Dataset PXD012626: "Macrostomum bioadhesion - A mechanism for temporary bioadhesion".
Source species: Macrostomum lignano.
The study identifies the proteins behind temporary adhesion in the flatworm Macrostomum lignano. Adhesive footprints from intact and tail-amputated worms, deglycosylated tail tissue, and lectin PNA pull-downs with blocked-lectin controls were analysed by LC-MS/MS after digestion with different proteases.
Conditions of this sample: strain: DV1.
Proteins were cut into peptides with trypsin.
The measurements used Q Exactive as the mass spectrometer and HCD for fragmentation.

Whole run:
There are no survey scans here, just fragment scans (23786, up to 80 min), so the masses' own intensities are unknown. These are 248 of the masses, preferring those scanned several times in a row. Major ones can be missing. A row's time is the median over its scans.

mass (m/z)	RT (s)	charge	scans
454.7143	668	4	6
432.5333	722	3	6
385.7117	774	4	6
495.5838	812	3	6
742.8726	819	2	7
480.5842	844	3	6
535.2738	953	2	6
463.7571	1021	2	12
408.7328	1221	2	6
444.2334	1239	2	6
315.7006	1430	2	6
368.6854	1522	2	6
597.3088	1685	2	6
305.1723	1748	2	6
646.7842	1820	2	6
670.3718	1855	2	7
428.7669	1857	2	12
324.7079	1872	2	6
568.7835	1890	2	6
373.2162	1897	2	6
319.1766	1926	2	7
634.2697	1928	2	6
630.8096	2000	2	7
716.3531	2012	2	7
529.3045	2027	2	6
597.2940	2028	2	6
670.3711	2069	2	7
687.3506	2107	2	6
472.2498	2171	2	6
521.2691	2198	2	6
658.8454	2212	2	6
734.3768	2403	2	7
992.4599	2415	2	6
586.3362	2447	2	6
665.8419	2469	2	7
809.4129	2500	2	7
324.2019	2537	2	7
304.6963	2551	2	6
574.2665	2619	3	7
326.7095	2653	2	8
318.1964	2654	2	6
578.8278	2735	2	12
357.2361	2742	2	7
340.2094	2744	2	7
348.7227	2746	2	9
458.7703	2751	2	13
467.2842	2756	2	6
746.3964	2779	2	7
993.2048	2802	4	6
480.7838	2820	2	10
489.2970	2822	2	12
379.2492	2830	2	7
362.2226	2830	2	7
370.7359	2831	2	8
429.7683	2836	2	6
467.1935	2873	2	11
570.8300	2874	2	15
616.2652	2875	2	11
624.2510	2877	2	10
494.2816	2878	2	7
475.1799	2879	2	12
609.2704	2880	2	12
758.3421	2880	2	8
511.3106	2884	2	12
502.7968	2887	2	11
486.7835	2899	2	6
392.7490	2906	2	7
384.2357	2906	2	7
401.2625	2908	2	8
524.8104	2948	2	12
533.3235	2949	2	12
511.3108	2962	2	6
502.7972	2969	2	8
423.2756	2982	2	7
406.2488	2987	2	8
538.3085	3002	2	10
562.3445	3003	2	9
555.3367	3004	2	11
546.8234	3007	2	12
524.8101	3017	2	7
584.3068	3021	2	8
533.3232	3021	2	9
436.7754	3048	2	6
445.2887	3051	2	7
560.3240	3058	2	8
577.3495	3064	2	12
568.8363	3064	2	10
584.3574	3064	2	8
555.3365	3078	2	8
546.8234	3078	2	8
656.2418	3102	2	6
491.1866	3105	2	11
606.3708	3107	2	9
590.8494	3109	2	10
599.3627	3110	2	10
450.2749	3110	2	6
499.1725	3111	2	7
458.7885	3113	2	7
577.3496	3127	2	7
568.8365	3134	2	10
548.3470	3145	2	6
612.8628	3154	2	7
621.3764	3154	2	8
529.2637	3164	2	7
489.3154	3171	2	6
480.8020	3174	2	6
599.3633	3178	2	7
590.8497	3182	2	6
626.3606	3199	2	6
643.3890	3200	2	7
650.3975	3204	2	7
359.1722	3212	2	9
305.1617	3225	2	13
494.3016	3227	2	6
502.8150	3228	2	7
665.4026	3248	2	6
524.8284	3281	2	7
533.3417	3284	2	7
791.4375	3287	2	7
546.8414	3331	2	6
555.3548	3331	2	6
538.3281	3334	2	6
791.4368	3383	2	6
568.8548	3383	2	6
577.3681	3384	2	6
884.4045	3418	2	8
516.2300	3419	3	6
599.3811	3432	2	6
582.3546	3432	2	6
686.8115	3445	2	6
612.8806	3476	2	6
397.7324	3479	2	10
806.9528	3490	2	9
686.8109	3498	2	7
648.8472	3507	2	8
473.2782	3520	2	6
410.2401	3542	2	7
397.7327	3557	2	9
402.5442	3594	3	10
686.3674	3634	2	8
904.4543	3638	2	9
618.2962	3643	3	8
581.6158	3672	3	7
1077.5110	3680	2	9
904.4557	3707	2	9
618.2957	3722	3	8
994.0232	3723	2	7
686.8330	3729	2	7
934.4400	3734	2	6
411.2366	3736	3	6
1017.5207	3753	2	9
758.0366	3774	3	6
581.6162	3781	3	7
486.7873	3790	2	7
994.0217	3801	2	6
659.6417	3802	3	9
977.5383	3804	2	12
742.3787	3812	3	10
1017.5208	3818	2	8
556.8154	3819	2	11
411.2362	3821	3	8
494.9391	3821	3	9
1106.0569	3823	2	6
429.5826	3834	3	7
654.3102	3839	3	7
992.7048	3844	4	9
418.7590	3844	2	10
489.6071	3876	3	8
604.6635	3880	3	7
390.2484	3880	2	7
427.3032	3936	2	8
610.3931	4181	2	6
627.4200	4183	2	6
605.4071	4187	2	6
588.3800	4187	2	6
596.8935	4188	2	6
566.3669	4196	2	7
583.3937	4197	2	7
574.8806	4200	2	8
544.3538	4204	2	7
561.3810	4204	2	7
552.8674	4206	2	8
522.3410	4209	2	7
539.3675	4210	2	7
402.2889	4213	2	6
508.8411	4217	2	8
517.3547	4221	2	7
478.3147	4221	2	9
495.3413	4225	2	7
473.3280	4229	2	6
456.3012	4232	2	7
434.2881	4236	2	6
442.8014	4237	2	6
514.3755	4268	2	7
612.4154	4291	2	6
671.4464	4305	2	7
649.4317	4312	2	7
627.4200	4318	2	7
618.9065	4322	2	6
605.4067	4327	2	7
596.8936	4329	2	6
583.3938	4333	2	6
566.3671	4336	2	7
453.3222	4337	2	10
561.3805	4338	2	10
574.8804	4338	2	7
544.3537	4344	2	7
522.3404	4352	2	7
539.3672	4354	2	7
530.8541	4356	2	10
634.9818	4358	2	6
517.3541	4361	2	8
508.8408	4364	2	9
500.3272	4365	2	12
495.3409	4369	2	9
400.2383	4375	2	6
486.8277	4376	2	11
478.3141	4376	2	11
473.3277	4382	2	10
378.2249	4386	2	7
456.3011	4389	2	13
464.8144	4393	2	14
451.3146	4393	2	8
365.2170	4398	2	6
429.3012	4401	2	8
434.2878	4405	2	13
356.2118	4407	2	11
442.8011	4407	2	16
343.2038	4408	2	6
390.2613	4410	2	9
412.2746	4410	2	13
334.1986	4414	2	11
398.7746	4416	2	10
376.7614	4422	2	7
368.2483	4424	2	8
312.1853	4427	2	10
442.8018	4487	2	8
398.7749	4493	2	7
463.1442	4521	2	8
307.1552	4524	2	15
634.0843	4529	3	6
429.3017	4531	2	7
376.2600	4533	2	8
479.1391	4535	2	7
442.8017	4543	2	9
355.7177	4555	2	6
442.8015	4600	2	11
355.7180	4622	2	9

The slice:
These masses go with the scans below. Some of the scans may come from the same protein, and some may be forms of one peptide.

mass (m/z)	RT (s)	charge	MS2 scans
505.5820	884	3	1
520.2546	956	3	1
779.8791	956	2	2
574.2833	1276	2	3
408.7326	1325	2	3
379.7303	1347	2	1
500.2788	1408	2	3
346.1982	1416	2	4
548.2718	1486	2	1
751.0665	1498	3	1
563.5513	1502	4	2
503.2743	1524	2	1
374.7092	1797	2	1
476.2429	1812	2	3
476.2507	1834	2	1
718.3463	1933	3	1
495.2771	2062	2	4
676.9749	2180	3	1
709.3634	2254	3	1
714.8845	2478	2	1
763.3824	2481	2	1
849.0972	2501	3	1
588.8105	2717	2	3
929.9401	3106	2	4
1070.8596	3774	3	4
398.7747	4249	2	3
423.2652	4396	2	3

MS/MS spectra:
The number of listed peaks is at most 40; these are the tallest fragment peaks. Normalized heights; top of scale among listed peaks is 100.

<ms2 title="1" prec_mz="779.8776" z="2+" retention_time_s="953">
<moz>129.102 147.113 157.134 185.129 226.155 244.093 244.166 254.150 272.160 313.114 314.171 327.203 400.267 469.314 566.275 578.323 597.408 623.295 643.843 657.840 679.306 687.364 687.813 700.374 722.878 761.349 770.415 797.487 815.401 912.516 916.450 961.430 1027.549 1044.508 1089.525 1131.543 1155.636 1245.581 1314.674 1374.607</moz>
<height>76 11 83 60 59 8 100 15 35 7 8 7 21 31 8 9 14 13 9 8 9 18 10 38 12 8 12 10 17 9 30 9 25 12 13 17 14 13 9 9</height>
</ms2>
What each peak is: 244.166 = y2, 157.134 = a2, 129.102 = y1-H2O, 185.129 = b2, 226.155 = y2-H2O, 700.374 = y6, 916.450 = y8, 400.267 = y3, 815.401 = y7, 1131.543 = y10, 1245.581 = y11, 623.295 = y11++, 1044.508 = y9, 147.113 = y1, 687.813 = y12++, 679.306 = y12-NH3++, 314.171 = b3, 244.093 = EN internal, 566.275 = y10++
Top hit: AIENSQTDGQDRPK (prob. 0.99)
Source protein: Peptidyl-prolyl cis-trans isomerase (A0A1I8HYP9)
Likely also present: LASMKDDAEKPKPK (2+), giving 272.160 = b3, 469.314 = y4, 597.408 = y5, 761.349 = b7, 797.487 = y7, 912.516 = y8, 961.430 = b9, 1027.549 = y9, 1089.525 = b10, 1155.636 = y10, 1314.674 = b12

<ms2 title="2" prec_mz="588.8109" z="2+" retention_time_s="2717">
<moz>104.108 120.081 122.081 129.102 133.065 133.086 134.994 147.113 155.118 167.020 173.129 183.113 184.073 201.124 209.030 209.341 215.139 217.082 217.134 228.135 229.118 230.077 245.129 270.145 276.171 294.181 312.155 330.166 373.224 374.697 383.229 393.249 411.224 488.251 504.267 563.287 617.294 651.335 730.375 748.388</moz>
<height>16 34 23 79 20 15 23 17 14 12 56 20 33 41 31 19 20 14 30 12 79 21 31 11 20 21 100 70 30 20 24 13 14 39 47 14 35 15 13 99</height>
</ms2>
What each peak is: 312.155 = b3-H2O, 748.388 = y6, 229.118 = b2, 330.166 = b3, 504.267 = y4, 201.124 = a2, 488.251 = PFKD internal, 617.294 = PFKDE internal, 120.081 = imm(F), 245.129 = PF internal, 373.224 = PFK internal, 217.134 = PF-CO internal, 374.697 = y6++, 276.171 = FK internal, 651.335 = y5, 217.082 = DT internal, 411.224 = b4-H2O, 730.375 = y6-H2O
Top hit: LDTVPFKDEL (prob. 0.99)
Source protein: Peptidase M16 inactive domain protein (A0A1I8J1B0)

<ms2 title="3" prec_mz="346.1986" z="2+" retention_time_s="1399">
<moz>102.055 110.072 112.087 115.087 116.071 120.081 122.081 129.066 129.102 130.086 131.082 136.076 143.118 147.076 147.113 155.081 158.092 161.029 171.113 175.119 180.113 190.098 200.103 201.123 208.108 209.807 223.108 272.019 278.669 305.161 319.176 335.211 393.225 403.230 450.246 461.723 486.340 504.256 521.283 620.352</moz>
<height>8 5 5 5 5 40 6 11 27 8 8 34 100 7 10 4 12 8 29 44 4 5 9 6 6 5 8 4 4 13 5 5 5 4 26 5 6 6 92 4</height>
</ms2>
What each peak is: 143.118 = a2, 521.283 = y5, 175.119 = y1, 120.081 = imm(F), 171.113 = b2, 450.246 = y4, 305.161 = y2-NH3, 158.092 = y1-NH3, 129.066 = AG internal, 200.103 = AGA internal, 504.256 = y5-NH3, 112.087 = imm(R-NH3), 393.225 = y3, 620.352 = y6
Top hit: AVAGAFR (prob. 0.95)
Source protein: Peptidase M16 inactive domain protein (A0A1I8J1B0)

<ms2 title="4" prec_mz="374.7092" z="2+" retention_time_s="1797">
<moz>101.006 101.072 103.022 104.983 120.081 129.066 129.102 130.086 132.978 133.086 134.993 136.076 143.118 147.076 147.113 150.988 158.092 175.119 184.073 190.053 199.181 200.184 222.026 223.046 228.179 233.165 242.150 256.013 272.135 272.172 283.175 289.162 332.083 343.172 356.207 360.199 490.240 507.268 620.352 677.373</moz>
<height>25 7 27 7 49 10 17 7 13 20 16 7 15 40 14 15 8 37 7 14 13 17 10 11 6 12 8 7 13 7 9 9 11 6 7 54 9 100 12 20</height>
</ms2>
What each peak is: 507.268 = y4, 360.199 = y3, 120.081 = imm(F), 175.119 = y1, 677.373 = y6, 272.135 = y2-NH3, 620.352 = y5, 129.066 = b2, 490.240 = y4-NH3, 289.162 = y2, 242.150 = b3, 158.092 = y1-NH3, 101.072 = a2, 343.172 = y3-NH3
Top hit: AGLFANR (prob. 0.99)
Source protein: Cytosol aminopeptidase domain-containing protein (BOX15_Mlig030577g2, A0A267E831)

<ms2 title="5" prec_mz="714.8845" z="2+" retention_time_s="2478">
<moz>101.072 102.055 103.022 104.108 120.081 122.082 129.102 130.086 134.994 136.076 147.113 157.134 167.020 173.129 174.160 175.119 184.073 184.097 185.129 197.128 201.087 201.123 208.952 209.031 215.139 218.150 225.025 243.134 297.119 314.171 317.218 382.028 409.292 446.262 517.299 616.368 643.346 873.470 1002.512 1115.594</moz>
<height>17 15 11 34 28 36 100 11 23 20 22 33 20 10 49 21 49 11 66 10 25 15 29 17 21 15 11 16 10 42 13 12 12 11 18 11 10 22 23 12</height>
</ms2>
What each peak is: 129.102 = y1-H2O, 185.129 = b2, 314.171 = b3, 157.134 = a2, 1002.512 = y9, 147.113 = y1, 873.470 = y8, 517.299 = y5, 101.072 = imm(Q), 218.150 = y2, 102.055 = imm(E), 201.123 = y2-NH3, 317.218 = y3, 1115.594 = y10, 446.262 = y4, 130.086 = y1-NH3, 616.368 = y6
Top hit: IAELEEQVAEVAK (prob. 0.99)
Source protein: General vesicular transport factor p115 (BOX15_Mlig032751g4, A0A267G3X1)

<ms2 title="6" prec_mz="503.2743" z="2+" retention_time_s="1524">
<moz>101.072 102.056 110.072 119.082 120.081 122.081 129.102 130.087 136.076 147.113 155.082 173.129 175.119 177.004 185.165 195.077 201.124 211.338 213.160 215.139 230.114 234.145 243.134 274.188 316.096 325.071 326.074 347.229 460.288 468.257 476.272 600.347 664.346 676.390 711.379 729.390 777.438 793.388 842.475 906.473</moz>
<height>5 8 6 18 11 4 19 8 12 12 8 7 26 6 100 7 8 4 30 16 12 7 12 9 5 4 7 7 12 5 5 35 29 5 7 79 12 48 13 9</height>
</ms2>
What each peak is: 185.165 = a2, 729.390 = y7-CH4SO, 793.388 = y7, 600.347 = y6-CH4SO, 213.160 = b2, 664.346 = y6, 175.119 = y1, 215.139 = LE-CO internal, 842.475 = y8-CH4SO, 243.134 = LE internal, 460.288 = y4, 274.188 = y2, 906.473 = y8, 102.056 = imm(E)
Top hit: VLEGM(+15.99)SVVR (prob. 0.99)
Source protein: Peptidyl-prolyl cis-trans isomerase (A0A1I8HYP9)

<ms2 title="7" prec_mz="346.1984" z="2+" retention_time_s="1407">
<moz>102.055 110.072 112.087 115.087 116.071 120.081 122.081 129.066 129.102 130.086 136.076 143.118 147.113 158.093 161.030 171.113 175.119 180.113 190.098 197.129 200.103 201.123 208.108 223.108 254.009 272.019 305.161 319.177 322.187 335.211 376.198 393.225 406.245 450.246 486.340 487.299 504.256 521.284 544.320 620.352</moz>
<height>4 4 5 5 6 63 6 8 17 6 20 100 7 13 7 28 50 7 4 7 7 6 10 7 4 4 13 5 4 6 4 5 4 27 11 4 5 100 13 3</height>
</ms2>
Same precursor as scan 3 and at about the same time. The peaks in common include scan 3's b2, y1, y3, y4, y5 and y6.
What each peak is: 521.284 = y5, 143.118 = a2, 120.081 = imm(F), 175.119 = y1, 171.113 = b2, 450.246 = y4, 158.093 = y1-NH3, 305.161 = y2-NH3, 129.066 = AG internal, 200.103 = AGA internal, 504.256 = y5-NH3, 112.087 = imm(R-NH3), 393.225 = y3, 376.198 = y3-NH3, 322.187 = y2, 620.352 = y6
Top hit: AVAGAFR (prob. 0.99)
Source protein: Peptidase M16 inactive domain protein (A0A1I8J1B0)

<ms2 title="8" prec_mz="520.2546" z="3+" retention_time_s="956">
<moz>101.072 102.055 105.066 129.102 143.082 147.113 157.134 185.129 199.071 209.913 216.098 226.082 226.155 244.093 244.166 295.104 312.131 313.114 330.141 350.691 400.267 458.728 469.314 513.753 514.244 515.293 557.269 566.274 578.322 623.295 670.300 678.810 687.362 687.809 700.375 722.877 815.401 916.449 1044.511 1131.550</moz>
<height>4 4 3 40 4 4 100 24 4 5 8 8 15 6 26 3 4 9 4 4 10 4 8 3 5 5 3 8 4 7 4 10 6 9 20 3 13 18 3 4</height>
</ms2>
The same neutral mass as scan 1, at another charge and at about the same time. Shared peaks include that scan's y3, y6, y7, y8, y9, y10++, y11++ and y12++.
What each peak is: 157.134 = a2, 129.102 = y1-H2O, 244.166 = y2, 185.129 = b2, 700.375 = y6, 916.449 = y8, 226.155 = y2-H2O, 815.401 = y7, 400.267 = y3, 678.810 = y12-H2O++, 687.809 = y12++, 226.082 = EN-H2O internal, 566.274 = y10++, 216.098 = SQ internal, 623.295 = y11++, 244.093 = EN internal, 515.293 = y4, 350.691 = y6++, 330.141 = NSQ internal, 458.728 = y8++, 102.055 = imm(E), 147.113 = y1, 101.072 = imm(Q), 312.131 = NSQ-H2O internal, 1044.511 = y9, 513.753 = y9-H2O++, 557.269 = y10-H2O++
Top hit: AIENSQTDGQDRPK (prob. 0.99)
Source protein: Peptidyl-prolyl cis-trans isomerase (A0A1I8HYP9)

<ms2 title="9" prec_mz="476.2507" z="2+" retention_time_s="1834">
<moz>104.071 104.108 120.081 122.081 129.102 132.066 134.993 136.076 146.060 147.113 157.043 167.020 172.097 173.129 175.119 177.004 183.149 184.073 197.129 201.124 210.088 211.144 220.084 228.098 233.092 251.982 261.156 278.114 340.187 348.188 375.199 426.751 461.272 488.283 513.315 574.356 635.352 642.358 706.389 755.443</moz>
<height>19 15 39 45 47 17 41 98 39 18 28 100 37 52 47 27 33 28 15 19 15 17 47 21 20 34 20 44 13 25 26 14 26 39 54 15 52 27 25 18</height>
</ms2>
What each peak is: 635.352 = y5, 175.119 = y1, 120.081 = imm(F), 488.283 = y4, 375.199 = y3, 706.389 = y6, 228.098 = b3-H2O
Top hit: GSTAFLAER (prob. 0.99)
Source protein: Peptidase M16 inactive domain protein (A0A1I8J1B0)

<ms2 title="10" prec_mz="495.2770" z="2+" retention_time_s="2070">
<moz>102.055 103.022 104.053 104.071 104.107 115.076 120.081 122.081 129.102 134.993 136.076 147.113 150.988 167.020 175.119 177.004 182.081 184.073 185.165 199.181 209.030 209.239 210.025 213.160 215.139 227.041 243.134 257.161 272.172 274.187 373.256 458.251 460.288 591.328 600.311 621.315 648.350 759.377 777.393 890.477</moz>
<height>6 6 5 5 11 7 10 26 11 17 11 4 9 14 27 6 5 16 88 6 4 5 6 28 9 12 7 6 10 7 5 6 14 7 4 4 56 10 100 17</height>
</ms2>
Against scan 6, this peptide measures about 15.99 Da lighter. Shared peaks include scan 6's b2, y1, y2 and y4. Shifted by that mass: that scan's y6 to 648.350, y7 to 777.393, y8 to 890.477.
What each peak is: 777.393 = y7, 185.165 = a2, 648.350 = y6, 213.160 = b2, 175.119 = y1, 890.477 = y8, 460.288 = y4, 759.377 = y7-H2O, 215.139 = LE-CO internal, 591.328 = y5, 243.134 = LE internal, 274.187 = y2, 257.161 = y2-NH3, 102.055 = imm(E), 104.053 = imm(M), 373.256 = y3
Top hit: VLEGMSVVR (prob. 0.99)
Source protein: Peptidyl-prolyl cis-trans isomerase (A0A1I8HYP9)

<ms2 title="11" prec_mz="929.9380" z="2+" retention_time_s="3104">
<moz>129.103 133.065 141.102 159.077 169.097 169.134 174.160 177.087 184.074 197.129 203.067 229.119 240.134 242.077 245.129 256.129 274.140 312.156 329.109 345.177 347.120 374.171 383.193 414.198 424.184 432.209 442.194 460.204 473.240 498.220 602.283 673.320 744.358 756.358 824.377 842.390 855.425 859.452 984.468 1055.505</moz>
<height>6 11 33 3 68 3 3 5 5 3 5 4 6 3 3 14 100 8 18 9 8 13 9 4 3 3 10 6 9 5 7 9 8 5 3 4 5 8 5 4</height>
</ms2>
What each peak is: 274.140 = y3, 169.097 = AP internal, 141.102 = AP-CO internal, 329.109 = b4-H2O, 256.129 = y3-H2O, 374.171 = PFE internal, 442.194 = b5-H2O, 345.177 = y4, 673.320 = PFEVEA internal, 473.240 = PFEV internal, 383.193 = PVDA internal, 347.120 = b4, 312.156 = PVD internal, 602.283 = PFEVE internal, 460.204 = b5, 240.134 = AAP internal, 177.087 = y2, 203.067 = b2, 842.390 = b9, 229.119 = EV internal, 824.377 = b9-H2O, 245.129 = PF internal, 169.134 = PV-CO internal, 197.129 = PV internal, 432.209 = a5, 242.077 = b3-H2O, 159.077 = y2-H2O
Top hit: DSGSLPVDAPFEVEAAPAS (prob. 0.90)
Source protein: Peptidyl-prolyl cis-trans isomerase (A0A1I8HYP9)

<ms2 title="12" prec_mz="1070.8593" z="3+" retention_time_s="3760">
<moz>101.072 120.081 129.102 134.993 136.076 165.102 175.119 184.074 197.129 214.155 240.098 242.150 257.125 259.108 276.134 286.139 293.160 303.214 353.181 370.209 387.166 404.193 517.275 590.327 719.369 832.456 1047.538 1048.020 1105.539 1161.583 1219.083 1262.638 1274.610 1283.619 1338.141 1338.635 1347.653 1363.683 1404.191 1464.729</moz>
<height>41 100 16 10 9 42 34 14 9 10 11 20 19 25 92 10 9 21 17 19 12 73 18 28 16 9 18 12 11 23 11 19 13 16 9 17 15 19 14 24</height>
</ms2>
What each peak is: none made
Top hit: no reliable match

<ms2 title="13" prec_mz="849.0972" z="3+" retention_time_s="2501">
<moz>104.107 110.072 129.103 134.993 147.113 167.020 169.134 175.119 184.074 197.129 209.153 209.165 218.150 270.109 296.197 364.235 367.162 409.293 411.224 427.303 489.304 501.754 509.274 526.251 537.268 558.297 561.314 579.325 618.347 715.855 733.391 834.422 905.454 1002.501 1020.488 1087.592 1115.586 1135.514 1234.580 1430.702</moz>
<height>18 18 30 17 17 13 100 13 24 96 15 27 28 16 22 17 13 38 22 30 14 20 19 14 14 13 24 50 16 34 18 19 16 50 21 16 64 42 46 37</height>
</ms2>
What each peak is: 169.134 = PV-CO internal, 197.129 = PV internal, 1115.586 = b11, 1002.501 = b10, 579.325 = b5, 1234.580 = y12, 1135.514 = y11, 1430.702 = y14, 715.855 = y14++, 129.103 = y1-H2O, 218.150 = y2, 209.165 = b2-H2O, 561.314 = b5-H2O, 296.197 = PVV internal, 411.224 = PVVD internal, 1020.488 = y10, 501.754 = b10++, 834.422 = y8, 110.072 = imm(H), 147.113 = y1, 364.235 = b3, 618.347 = y6, 1087.592 = a11, 270.109 = GPD internal, 905.454 = y9, 526.251 = PVVDD internal, 489.304 = y5, 537.268 = PGPDGI internal, 367.162 = PGPD internal, 558.297 = b11++
Top hit: LLHSQPGPDGIPVVDDATDESAIAK (prob. 0.99)
Source protein: Peptidase M16 inactive domain protein (A0A1I8J1B0)

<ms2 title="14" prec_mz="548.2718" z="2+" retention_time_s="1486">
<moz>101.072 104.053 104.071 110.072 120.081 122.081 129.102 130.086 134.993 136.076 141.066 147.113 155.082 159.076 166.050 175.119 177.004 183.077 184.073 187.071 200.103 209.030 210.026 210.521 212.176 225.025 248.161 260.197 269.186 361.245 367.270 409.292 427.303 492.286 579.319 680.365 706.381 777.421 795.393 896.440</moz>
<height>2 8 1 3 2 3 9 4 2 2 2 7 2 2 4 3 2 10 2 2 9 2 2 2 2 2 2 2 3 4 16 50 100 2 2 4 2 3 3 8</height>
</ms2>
What each peak is: 183.077 = b2-NH3, 200.103 = b2, 129.102 = y1-H2O, 104.053 = imm(M), 896.440 = y8, 147.113 = y1, 130.086 = y1-NH3, 361.245 = y3, 680.365 = y6, 795.393 = y7, 579.319 = y5, 260.197 = y2, 101.072 = imm(Q), 492.286 = y4
Top hit: AQTDTSMTLK (prob. 0.99)
Source protein: Peptidase M16 inactive domain protein (A0A1I8J1B0)

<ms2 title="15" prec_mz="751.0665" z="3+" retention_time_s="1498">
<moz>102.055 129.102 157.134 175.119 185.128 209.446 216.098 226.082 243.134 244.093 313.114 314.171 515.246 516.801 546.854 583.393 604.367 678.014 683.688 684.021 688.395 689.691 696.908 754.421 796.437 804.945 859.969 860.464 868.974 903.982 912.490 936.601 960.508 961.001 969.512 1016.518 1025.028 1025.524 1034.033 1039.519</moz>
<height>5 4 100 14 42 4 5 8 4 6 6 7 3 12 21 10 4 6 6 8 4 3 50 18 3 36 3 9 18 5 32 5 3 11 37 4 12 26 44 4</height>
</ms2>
Relative to scan 8, this peptide measures about 692.44 Da heavier. Shared peaks include scan 8's b2. Shifted by that mass, divided by the ion's charge: that scan's y2 to 936.601 (y8 here), y6++ to 696.908 (y12++ here), y8++ to 804.945 (y14++ here), y10++ to 912.490 (y16++ here), y11++ to 969.512 (y17++ here).
What each peak is: 157.134 = a2, 696.908 = y12++, 1034.033 = y18++, 185.128 = b2, 969.512 = y17++, 804.945 = y14++, 912.490 = y16++, 1025.524 = y18-NH3++, 546.854 = y9++, 868.974 = y15++, 754.421 = y13++, 175.119 = y1, 1025.028 = y18-H2O++, 961.001 = y17-NH3++, 583.393 = y5, 860.464 = y15-NH3++, 226.082 = EN-H2O internal, 314.171 = b3, 244.093 = EN internal, 102.055 = imm(E), 936.601 = y8, 903.982 = y16-NH3++, 216.098 = SQ internal, 604.367 = y10++, 688.395 = y12-NH3++, 243.134 = IE internal, 859.969 = y15-H2O++, 960.508 = y17-H2O++, 689.691 = y18+++, 796.437 = y14-NH3++, 515.246 = b5
Top hit: AIENSQTDGQDRPKQPVVIR (prob. 0.99)
Source protein: Peptidyl-prolyl cis-trans isomerase (A0A1I8HYP9)

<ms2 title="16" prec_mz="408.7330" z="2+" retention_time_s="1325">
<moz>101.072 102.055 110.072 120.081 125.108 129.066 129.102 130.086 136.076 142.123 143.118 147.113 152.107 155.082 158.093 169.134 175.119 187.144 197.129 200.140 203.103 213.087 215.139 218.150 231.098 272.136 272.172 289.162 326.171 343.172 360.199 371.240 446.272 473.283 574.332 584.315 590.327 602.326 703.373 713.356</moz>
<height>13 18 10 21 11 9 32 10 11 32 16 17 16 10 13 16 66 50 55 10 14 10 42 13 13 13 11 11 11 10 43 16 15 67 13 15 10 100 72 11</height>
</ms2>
What each peak is: 602.326 = y5, 703.373 = y6, 473.283 = y4, 175.119 = y1, 197.129 = b2-H2O, 187.144 = a2, 360.199 = y3, 215.139 = b2, 102.055 = imm(E), 584.315 = y5-H2O, 203.103 = TE-CO internal, 272.136 = y2-NH3, 231.098 = TE internal, 158.093 = y1-NH3, 326.171 = b3-H2O, 289.162 = y2, 343.172 = y3-NH3, 213.087 = TE-H2O internal
Top hit: LTELANR (prob. 0.95)
Source protein: Peptidase M16 inactive domain protein (A0A1I8J1B0)

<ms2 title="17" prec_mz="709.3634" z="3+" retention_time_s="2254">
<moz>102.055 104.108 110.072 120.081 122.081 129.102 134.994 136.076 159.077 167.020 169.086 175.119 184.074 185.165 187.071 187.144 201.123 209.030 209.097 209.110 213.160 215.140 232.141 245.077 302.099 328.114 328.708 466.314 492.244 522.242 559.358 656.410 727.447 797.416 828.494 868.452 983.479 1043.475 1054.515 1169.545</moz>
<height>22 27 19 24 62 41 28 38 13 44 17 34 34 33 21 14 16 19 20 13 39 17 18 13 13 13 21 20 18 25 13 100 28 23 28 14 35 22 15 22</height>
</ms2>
What each peak is: 656.410 = y6, 983.479 = b9, 175.119 = y1, 727.447 = y7, 828.494 = y8, 797.416 = b7, 102.055 = imm(E), 1169.545 = b11, 328.708 = y6++, 466.314 = b4, 232.141 = y2, 492.244 = b9++, 1054.515 = b10, 868.452 = b8, 559.358 = y5, 302.099 = DDA internal
Top hit: RPLVTDDADADETAPTLIGR (prob. 0.99)
Source protein: Cytosol aminopeptidase domain-containing protein (BOX15_Mlig030577g2, A0A267E831)

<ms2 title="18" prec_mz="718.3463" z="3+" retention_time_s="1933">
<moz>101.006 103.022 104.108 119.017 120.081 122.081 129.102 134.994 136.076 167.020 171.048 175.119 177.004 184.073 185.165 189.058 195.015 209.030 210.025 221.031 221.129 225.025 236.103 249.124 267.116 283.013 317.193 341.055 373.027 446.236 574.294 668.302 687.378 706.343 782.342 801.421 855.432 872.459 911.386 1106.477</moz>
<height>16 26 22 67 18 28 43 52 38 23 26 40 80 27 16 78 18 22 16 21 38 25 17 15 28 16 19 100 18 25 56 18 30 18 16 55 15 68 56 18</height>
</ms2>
What each peak is: 872.459 = y8, 911.386 = b9, 574.294 = y5, 801.421 = y7, 175.119 = y1, 687.378 = y6, 184.073 = b3-H2O, 446.236 = y4, 317.193 = y3, 668.302 = b7, 782.342 = b8, 855.432 = y8-NH3
Top hit: SGGESHINEPSSVANLQEAAR (prob. 0.99)
Source protein: glutamate synthase (NADH) (BOX15_Mlig011511g3, A0A267G1G9)

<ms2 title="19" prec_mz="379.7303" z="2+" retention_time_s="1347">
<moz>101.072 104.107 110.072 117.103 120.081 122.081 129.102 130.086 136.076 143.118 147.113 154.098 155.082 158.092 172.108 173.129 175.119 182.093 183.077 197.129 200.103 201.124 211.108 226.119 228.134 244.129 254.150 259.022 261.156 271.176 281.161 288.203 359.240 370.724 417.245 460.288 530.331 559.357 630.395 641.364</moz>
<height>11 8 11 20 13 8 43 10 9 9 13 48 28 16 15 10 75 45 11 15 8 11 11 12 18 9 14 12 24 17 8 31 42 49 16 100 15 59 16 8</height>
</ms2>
What each peak is: 460.288 = y4, 175.119 = y1, 559.357 = y5, 370.724 = precursor-H2O++, 182.093 = b2-H2O, 359.240 = y3, 288.203 = y2, 271.176 = a3, 158.092 = y1-NH3, 630.395 = y6, 172.108 = a2, 201.124 = VT internal, 183.077 = b2-NH3, 101.072 = a1, 173.129 = VT-CO internal, 281.161 = b3-H2O, 200.103 = b2
Top hit: QAVTALR (prob. 0.99)
Source protein: Cytosol aminopeptidase domain-containing protein (BOX15_Mlig030577g2, A0A267E831)

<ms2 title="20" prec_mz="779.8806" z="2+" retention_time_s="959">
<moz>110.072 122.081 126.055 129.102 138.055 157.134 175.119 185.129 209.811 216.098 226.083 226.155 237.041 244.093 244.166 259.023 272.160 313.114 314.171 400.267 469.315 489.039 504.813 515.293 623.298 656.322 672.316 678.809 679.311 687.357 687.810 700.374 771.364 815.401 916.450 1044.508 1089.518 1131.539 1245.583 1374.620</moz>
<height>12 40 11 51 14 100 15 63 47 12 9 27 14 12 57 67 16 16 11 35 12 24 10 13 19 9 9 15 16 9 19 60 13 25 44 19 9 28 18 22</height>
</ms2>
The same neutral mass as scan 8, in a different charge state and at about the same time. Recurring here: scan 8's y3, y4, y6, y7, y8, y9, y11++ and y12++.
What each peak is: 157.134 = a2, 185.129 = b2, 700.374 = y6, 244.166 = y2, 129.102 = y1-H2O, 916.450 = y8, 400.267 = y3, 1131.539 = y10, 226.155 = y2-H2O, 815.401 = y7, 1374.620 = y12, 623.298 = y11++, 687.810 = y12++, 1044.508 = y9, 1245.583 = y11, 679.311 = y12-H2O++ 13C, 678.809 = y12-H2O++, 515.293 = y4, 771.364 = precursor-NH3++, 216.098 = SQ internal, 244.093 = EN internal, 314.171 = b3, 226.083 = EN-H2O internal
Top hit: AIENSQTDGQDRPK (prob. 0.99)
Source protein: Peptidyl-prolyl cis-trans isomerase (A0A1I8HYP9)

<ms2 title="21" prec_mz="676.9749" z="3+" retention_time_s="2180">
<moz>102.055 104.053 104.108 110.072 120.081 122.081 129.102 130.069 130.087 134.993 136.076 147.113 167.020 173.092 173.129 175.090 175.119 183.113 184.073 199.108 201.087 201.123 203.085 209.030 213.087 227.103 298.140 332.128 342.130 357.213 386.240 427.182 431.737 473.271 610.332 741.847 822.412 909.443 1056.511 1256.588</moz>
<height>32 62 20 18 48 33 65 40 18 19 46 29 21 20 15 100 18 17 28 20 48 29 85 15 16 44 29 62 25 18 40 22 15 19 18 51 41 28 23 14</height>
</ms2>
What each peak is: 175.090 = a2, 203.085 = b2, 129.102 = y1-H2O, 332.128 = b3, 104.053 = imm(M), 741.847 = y14++, 201.087 = AE internal, 120.081 = imm(F), 227.103 = PE internal, 822.412 = y8, 386.240 = y4, 102.055 = imm(E), 147.113 = y1, 201.123 = y2-NH3, 298.140 = PEA internal, 909.443 = y9, 342.130 = DPE internal, 1056.511 = y10, 427.182 = PEAE internal, 199.108 = PE-CO internal, 173.092 = AE-CO internal, 473.271 = y5, 130.087 = y1-NH3, 610.332 = y6, 110.072 = imm(H), 213.087 = DP internal, 1256.588 = y12
Top hit: MAEVDPEAEFSPDHSPAAK selected as M+1 (prob. 0.99)
Source protein: Peptidase M16 inactive domain protein (A0A1I8J1B0)

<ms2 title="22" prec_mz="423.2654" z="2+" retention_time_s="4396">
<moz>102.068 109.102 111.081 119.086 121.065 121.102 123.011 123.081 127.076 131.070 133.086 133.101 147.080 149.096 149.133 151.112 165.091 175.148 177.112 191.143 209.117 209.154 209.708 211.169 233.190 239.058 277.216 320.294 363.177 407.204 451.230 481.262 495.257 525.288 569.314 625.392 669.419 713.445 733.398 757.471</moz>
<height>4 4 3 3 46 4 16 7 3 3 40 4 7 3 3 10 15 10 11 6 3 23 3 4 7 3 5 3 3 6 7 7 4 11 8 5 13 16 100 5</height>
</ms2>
What each peak is: none made
Top hit: none found

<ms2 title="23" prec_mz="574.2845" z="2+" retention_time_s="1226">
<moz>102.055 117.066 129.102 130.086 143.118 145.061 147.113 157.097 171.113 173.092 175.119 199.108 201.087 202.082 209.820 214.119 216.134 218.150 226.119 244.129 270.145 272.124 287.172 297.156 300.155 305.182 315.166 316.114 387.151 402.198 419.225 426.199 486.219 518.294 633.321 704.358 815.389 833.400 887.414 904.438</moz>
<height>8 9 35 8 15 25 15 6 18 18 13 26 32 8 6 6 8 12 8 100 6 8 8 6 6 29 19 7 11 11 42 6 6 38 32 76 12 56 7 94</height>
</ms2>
What each peak is: 244.129 = b3, 904.438 = y9, 704.358 = y7, 833.400 = y8, 419.225 = y4, 518.294 = y5, 129.102 = y1-H2O, 201.087 = AE internal, 633.321 = y6, 305.182 = y3, 145.061 = b2, 315.166 = b4, 173.092 = AE-CO internal, 171.113 = VA internal, 143.118 = VA-CO internal, 147.113 = y1, 218.150 = y2, 815.389 = y8-H2O, 402.198 = y4-NH3, 387.151 = AEAD internal, 117.066 = a2, 202.082 = NS internal, 272.124 = AEA internal, 226.119 = b3-H2O, 287.172 = y3-H2O, 130.086 = y1-NH3, 102.055 = imm(E), 216.134 = a3, 887.414 = y9-NH3, 316.114 = EAD internal, 157.097 = GV internal, 300.155 = VAE internal, 426.199 = b5-H2O, 297.156 = b4-H2O, 214.119 = VN internal
Top hit: SGVAEADVNSAK (prob. 0.99)
Source protein: Peptidase M16 inactive domain protein (A0A1I8J1B0)

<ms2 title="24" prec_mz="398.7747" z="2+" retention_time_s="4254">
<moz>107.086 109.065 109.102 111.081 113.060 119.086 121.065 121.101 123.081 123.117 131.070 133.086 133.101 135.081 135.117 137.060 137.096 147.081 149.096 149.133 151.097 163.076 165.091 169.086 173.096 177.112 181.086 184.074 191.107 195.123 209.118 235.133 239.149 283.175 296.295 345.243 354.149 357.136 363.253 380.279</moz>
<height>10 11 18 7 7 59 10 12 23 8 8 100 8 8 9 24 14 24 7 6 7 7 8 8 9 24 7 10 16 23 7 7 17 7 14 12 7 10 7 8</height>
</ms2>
What each peak is: none made
Top hit: no reliable match

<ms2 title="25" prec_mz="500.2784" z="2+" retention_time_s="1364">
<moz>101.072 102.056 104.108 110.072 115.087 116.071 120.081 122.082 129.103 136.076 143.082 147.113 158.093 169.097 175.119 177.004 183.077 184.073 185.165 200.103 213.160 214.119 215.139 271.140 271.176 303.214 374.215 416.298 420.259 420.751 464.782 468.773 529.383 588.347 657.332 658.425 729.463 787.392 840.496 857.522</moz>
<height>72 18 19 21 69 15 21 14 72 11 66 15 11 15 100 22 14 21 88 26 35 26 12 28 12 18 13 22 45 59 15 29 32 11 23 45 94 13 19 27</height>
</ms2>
What each peak is: none made
Top hit: not identified

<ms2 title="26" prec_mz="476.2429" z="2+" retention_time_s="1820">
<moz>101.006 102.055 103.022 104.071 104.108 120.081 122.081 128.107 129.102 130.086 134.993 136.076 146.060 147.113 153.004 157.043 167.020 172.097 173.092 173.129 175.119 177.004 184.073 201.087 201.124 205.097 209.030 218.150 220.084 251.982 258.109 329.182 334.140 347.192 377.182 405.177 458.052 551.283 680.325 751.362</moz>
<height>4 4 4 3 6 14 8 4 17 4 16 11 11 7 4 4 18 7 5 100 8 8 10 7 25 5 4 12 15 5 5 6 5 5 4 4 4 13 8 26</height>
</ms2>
What each peak is: 173.129 = a2, 751.362 = y7, 201.124 = b2, 129.102 = y1-H2O, 120.081 = imm(F), 551.283 = y5, 218.150 = y2, 680.325 = y6, 201.087 = AE internal, 147.113 = y1, 329.182 = y3-H2O, 334.140 = EGF internal, 347.192 = y3, 205.097 = GF internal, 173.092 = AE-CO internal, 258.109 = AEG internal, 130.086 = y1-NH3, 102.055 = imm(E), 405.177 = AEGF internal
Top hit: SLAEGFEAK (prob. 0.99)
Source protein: Peptidyl-prolyl cis-trans isomerase (A0A1I8HYP9)

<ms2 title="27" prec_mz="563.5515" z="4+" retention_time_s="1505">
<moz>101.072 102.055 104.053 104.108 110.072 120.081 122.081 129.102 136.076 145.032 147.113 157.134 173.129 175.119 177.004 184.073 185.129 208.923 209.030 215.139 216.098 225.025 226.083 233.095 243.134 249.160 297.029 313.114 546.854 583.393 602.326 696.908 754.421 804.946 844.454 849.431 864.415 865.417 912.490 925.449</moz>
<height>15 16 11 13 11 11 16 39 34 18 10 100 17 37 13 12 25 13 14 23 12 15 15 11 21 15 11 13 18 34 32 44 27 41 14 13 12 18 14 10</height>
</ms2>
The same neutral mass as scan 15, in a different charge state and at about the same time. Shared peaks include scan 15's b2, y1, y5, y9++, y12++, y13++, y14++ and y16++.
What each peak is: 157.134 = a2, 696.908 = y12++, 804.946 = y14++, 175.119 = y1, 583.393 = y5, 754.421 = y13++, 185.129 = b2, 215.139 = IE-CO internal, 243.134 = IE internal, 546.854 = y9++, 102.055 = imm(E), 101.072 = imm(Q), 912.490 = y16++, 216.098 = SQ internal
Top hit: AIENSQTDGQDRPKQPVVIR (prob. 0.90)
Source protein: Peptidyl-prolyl cis-trans isomerase (A0A1I8HYP9)

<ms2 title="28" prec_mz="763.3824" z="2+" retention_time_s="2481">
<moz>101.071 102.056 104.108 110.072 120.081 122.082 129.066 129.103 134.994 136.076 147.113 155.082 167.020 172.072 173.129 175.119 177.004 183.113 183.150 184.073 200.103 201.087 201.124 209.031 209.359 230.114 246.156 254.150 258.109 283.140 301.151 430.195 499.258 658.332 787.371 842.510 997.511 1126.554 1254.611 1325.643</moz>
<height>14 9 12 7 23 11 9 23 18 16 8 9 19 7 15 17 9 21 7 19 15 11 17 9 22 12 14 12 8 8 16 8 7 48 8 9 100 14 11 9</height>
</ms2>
What each peak is: 997.511 = y8, 658.332 = y5, 183.113 = b2-H2O, 201.124 = b2, 175.119 = y1, 301.151 = TAGA internal, 173.129 = a2, 200.103 = AGA internal, 1126.554 = y9, 246.156 = y2, 101.071 = AG-CO internal, 254.150 = b3-H2O, 230.114 = TAG internal, 1254.611 = y11, 201.087 = AE internal, 1325.643 = y12, 129.066 = AG internal, 102.056 = imm(E), 787.371 = y6, 258.109 = GAE internal, 499.258 = y8++
Top hit: VTAGAEPLEPWEAR (prob. 0.90)
Source protein: Cytosol aminopeptidase domain-containing protein (BOX15_Mlig030577g2, A0A267E831)

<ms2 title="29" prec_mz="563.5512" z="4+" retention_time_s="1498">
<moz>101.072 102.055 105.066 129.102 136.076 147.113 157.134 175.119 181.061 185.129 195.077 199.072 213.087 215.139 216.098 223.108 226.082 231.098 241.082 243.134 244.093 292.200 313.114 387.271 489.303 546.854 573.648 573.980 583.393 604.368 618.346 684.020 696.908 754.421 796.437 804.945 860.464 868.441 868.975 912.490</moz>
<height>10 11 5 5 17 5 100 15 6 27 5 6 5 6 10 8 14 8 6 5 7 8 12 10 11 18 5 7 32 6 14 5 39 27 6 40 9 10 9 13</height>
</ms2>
Same precursor as scan 27 and at about the same time. Recurring here: scan 27's b2, y1, y5, y9++, y12++, y13++, y14++ and y16++.
What each peak is: 157.134 = a2, 804.945 = y14++, 696.908 = y12++, 583.393 = y5, 754.421 = y13++, 185.129 = b2, 546.854 = y9++, 175.119 = y1, 226.082 = EN-H2O internal, 912.490 = y16++, 102.055 = imm(E), 387.271 = y3, 216.098 = SQ internal, 101.072 = imm(Q), 860.464 = y15-NH3++, 868.975 = y15++, 292.200 = y5++, 244.093 = EN internal, 604.368 = y10++, 215.139 = IE-CO internal, 796.437 = y14-NH3++, 243.134 = IE internal
Top hit: AIENSQTDGQDRPKQPVVIR (prob. 0.99)
Source protein: Peptidyl-prolyl cis-trans isomerase (A0A1I8HYP9)

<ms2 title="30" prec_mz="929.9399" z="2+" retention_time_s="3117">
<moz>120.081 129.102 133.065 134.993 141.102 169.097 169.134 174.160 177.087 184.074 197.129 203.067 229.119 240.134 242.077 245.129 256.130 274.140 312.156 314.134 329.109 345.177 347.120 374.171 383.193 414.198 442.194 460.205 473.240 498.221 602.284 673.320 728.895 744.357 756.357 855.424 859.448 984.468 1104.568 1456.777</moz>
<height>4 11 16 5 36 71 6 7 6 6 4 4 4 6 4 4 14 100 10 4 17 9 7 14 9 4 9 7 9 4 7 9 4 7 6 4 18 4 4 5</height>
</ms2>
Same precursor as scan 11 and at about the same time. Recurring here: scan 11's b2, b4, b5, y2, y3 and y4.
What each peak is: 274.140 = y3, 329.109 = b4-H2O, 256.130 = y3-H2O, 374.171 = PFE internal, 312.156 = PVD internal, 473.240 = PFEV internal, 383.193 = PVDA internal, 345.177 = y4, 673.320 = PFEVEA internal, 442.194 = b5-H2O, 460.205 = b5, 602.284 = PFEVE internal, 347.120 = b4, 240.134 = AAP internal, 177.087 = y2, 203.067 = b2, 120.081 = imm(F), 242.077 = b3-H2O
Top hit: DSGSLPVDAPFEVEAAPAS (prob. 0.90)
Source protein: Peptidyl-prolyl cis-trans isomerase (A0A1I8HYP9)

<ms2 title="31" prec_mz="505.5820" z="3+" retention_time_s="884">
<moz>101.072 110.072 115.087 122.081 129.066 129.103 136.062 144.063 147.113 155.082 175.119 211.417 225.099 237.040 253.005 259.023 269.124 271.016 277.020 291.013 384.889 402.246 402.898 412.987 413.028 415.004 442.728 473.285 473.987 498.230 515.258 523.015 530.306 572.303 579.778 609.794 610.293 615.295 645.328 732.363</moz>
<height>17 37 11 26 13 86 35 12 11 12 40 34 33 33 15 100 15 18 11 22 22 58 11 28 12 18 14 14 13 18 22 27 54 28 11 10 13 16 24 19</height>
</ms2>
What each peak is: 402.246 = y4, 530.306 = y6, 175.119 = y1, 645.328 = y7, 515.258 = b5, 732.363 = y8, 498.230 = b5-NH3, 269.124 = NPG internal, 473.285 = y5
Top hit: SKANNPGNSDGAGAVR (prob. 0.90)
Source protein: Ubiquitin-like domain-containing protein (BOX15_Mlig023456g2, A0A267DUI8)

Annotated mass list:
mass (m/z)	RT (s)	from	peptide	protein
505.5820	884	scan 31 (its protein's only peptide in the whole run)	SKANNPGNSDGAGAVR	Ubiquitin-like domain-containing protein (A0A267DUI8) (rests on one peptide)
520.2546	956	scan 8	AIENSQTDGQDRPK	Peptidyl-prolyl cis-trans isomerase (A0A1I8HYP9)
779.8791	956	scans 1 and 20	AIENSQTDGQDRPK	Peptidyl-prolyl cis-trans isomerase (A0A1I8HYP9)
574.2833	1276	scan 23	SGVAEADVNSAK	Peptidase M16 inactive domain protein (A0A1I8J1B0)
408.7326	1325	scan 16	LTELANR	Peptidase M16 inactive domain protein (A0A1I8J1B0)
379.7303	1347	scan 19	QAVTALR	Cytosol aminopeptidase domain-containing protein (A0A267E831)
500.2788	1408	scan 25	unlabelled	-
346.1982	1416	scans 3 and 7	AVAGAFR	Peptidase M16 inactive domain protein (A0A1I8J1B0)
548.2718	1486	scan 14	AQTDTSMTLK	Peptidase M16 inactive domain protein (A0A1I8J1B0)
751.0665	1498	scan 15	AIENSQTDGQDRPKQPVVIR	Peptidyl-prolyl cis-trans isomerase (A0A1I8HYP9)
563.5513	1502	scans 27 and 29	AIENSQTDGQDRPKQPVVIR	Peptidyl-prolyl cis-trans isomerase (A0A1I8HYP9)
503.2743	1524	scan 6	VLEGM(+15.99)SVVR	Peptidyl-prolyl cis-trans isomerase (A0A1I8HYP9)
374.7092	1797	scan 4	AGLFANR	Cytosol aminopeptidase domain-containing protein (A0A267E831)
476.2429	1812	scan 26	SLAEGFEAK	Peptidyl-prolyl cis-trans isomerase (A0A1I8HYP9)
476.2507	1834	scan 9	GSTAFLAER	Peptidase M16 inactive domain protein (A0A1I8J1B0)
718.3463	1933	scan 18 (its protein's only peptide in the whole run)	SGGESHINEPSSVANLQEAAR	glutamate synthase (NADH) (A0A267G1G9) (rests on one peptide)
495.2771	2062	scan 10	VLEGMSVVR	Peptidyl-prolyl cis-trans isomerase (A0A1I8HYP9)
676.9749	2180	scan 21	MAEVDPEAEFSPDHSPAAK selected as M+1	Peptidase M16 inactive domain protein (A0A1I8J1B0)
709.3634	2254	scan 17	RPLVTDDADADETAPTLIGR	Cytosol aminopeptidase domain-containing protein (A0A267E831)
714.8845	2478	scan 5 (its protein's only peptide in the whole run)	IAELEEQVAEVAK	General vesicular transport factor p115 (A0A267G3X1) (rests on one peptide)
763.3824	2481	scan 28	VTAGAEPLEPWEAR	Cytosol aminopeptidase domain-containing protein (A0A267E831)
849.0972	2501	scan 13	LLHSQPGPDGIPVVDDATDESAIAK	Peptidase M16 inactive domain protein (A0A1I8J1B0)
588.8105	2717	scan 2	LDTVPFKDEL	Peptidase M16 inactive domain protein (A0A1I8J1B0)
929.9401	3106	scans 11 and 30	DSGSLPVDAPFEVEAAPAS	Peptidyl-prolyl cis-trans isomerase (A0A1I8HYP9)
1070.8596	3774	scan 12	unlabelled	-
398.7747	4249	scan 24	probably a PEG-type polymer or detergent, one of a series with steps of C2H4O	-
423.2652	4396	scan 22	unlabelled	-

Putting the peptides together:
- Scans 1, 6, 8, 10, 11, 15, 20, 26, 27, 29 and 30: 5 peptides of Peptidyl-prolyl cis-trans isomerase (A0A1I8HYP9). These scans cover residues 59-67 and 158-205 of its 205 residues.
- Scans 2, 3, 7, 9, 13, 14, 16, 21 and 23: 8 peptides of Peptidase M16 inactive domain protein (A0A1I8J1B0). These scans cover residues 26-35, 45-63, 219-227, 406-412, 417-428, 446-477 and 503-512 of its 513 residues.
- Scans 4, 17, 19 and 28: 4 peptides of Cytosol aminopeptidase domain-containing protein (BOX15_Mlig030577g2, A0A267E831). These scans cover residues 150-163, 172-178, 223-242 and 484-490 of its 610 residues.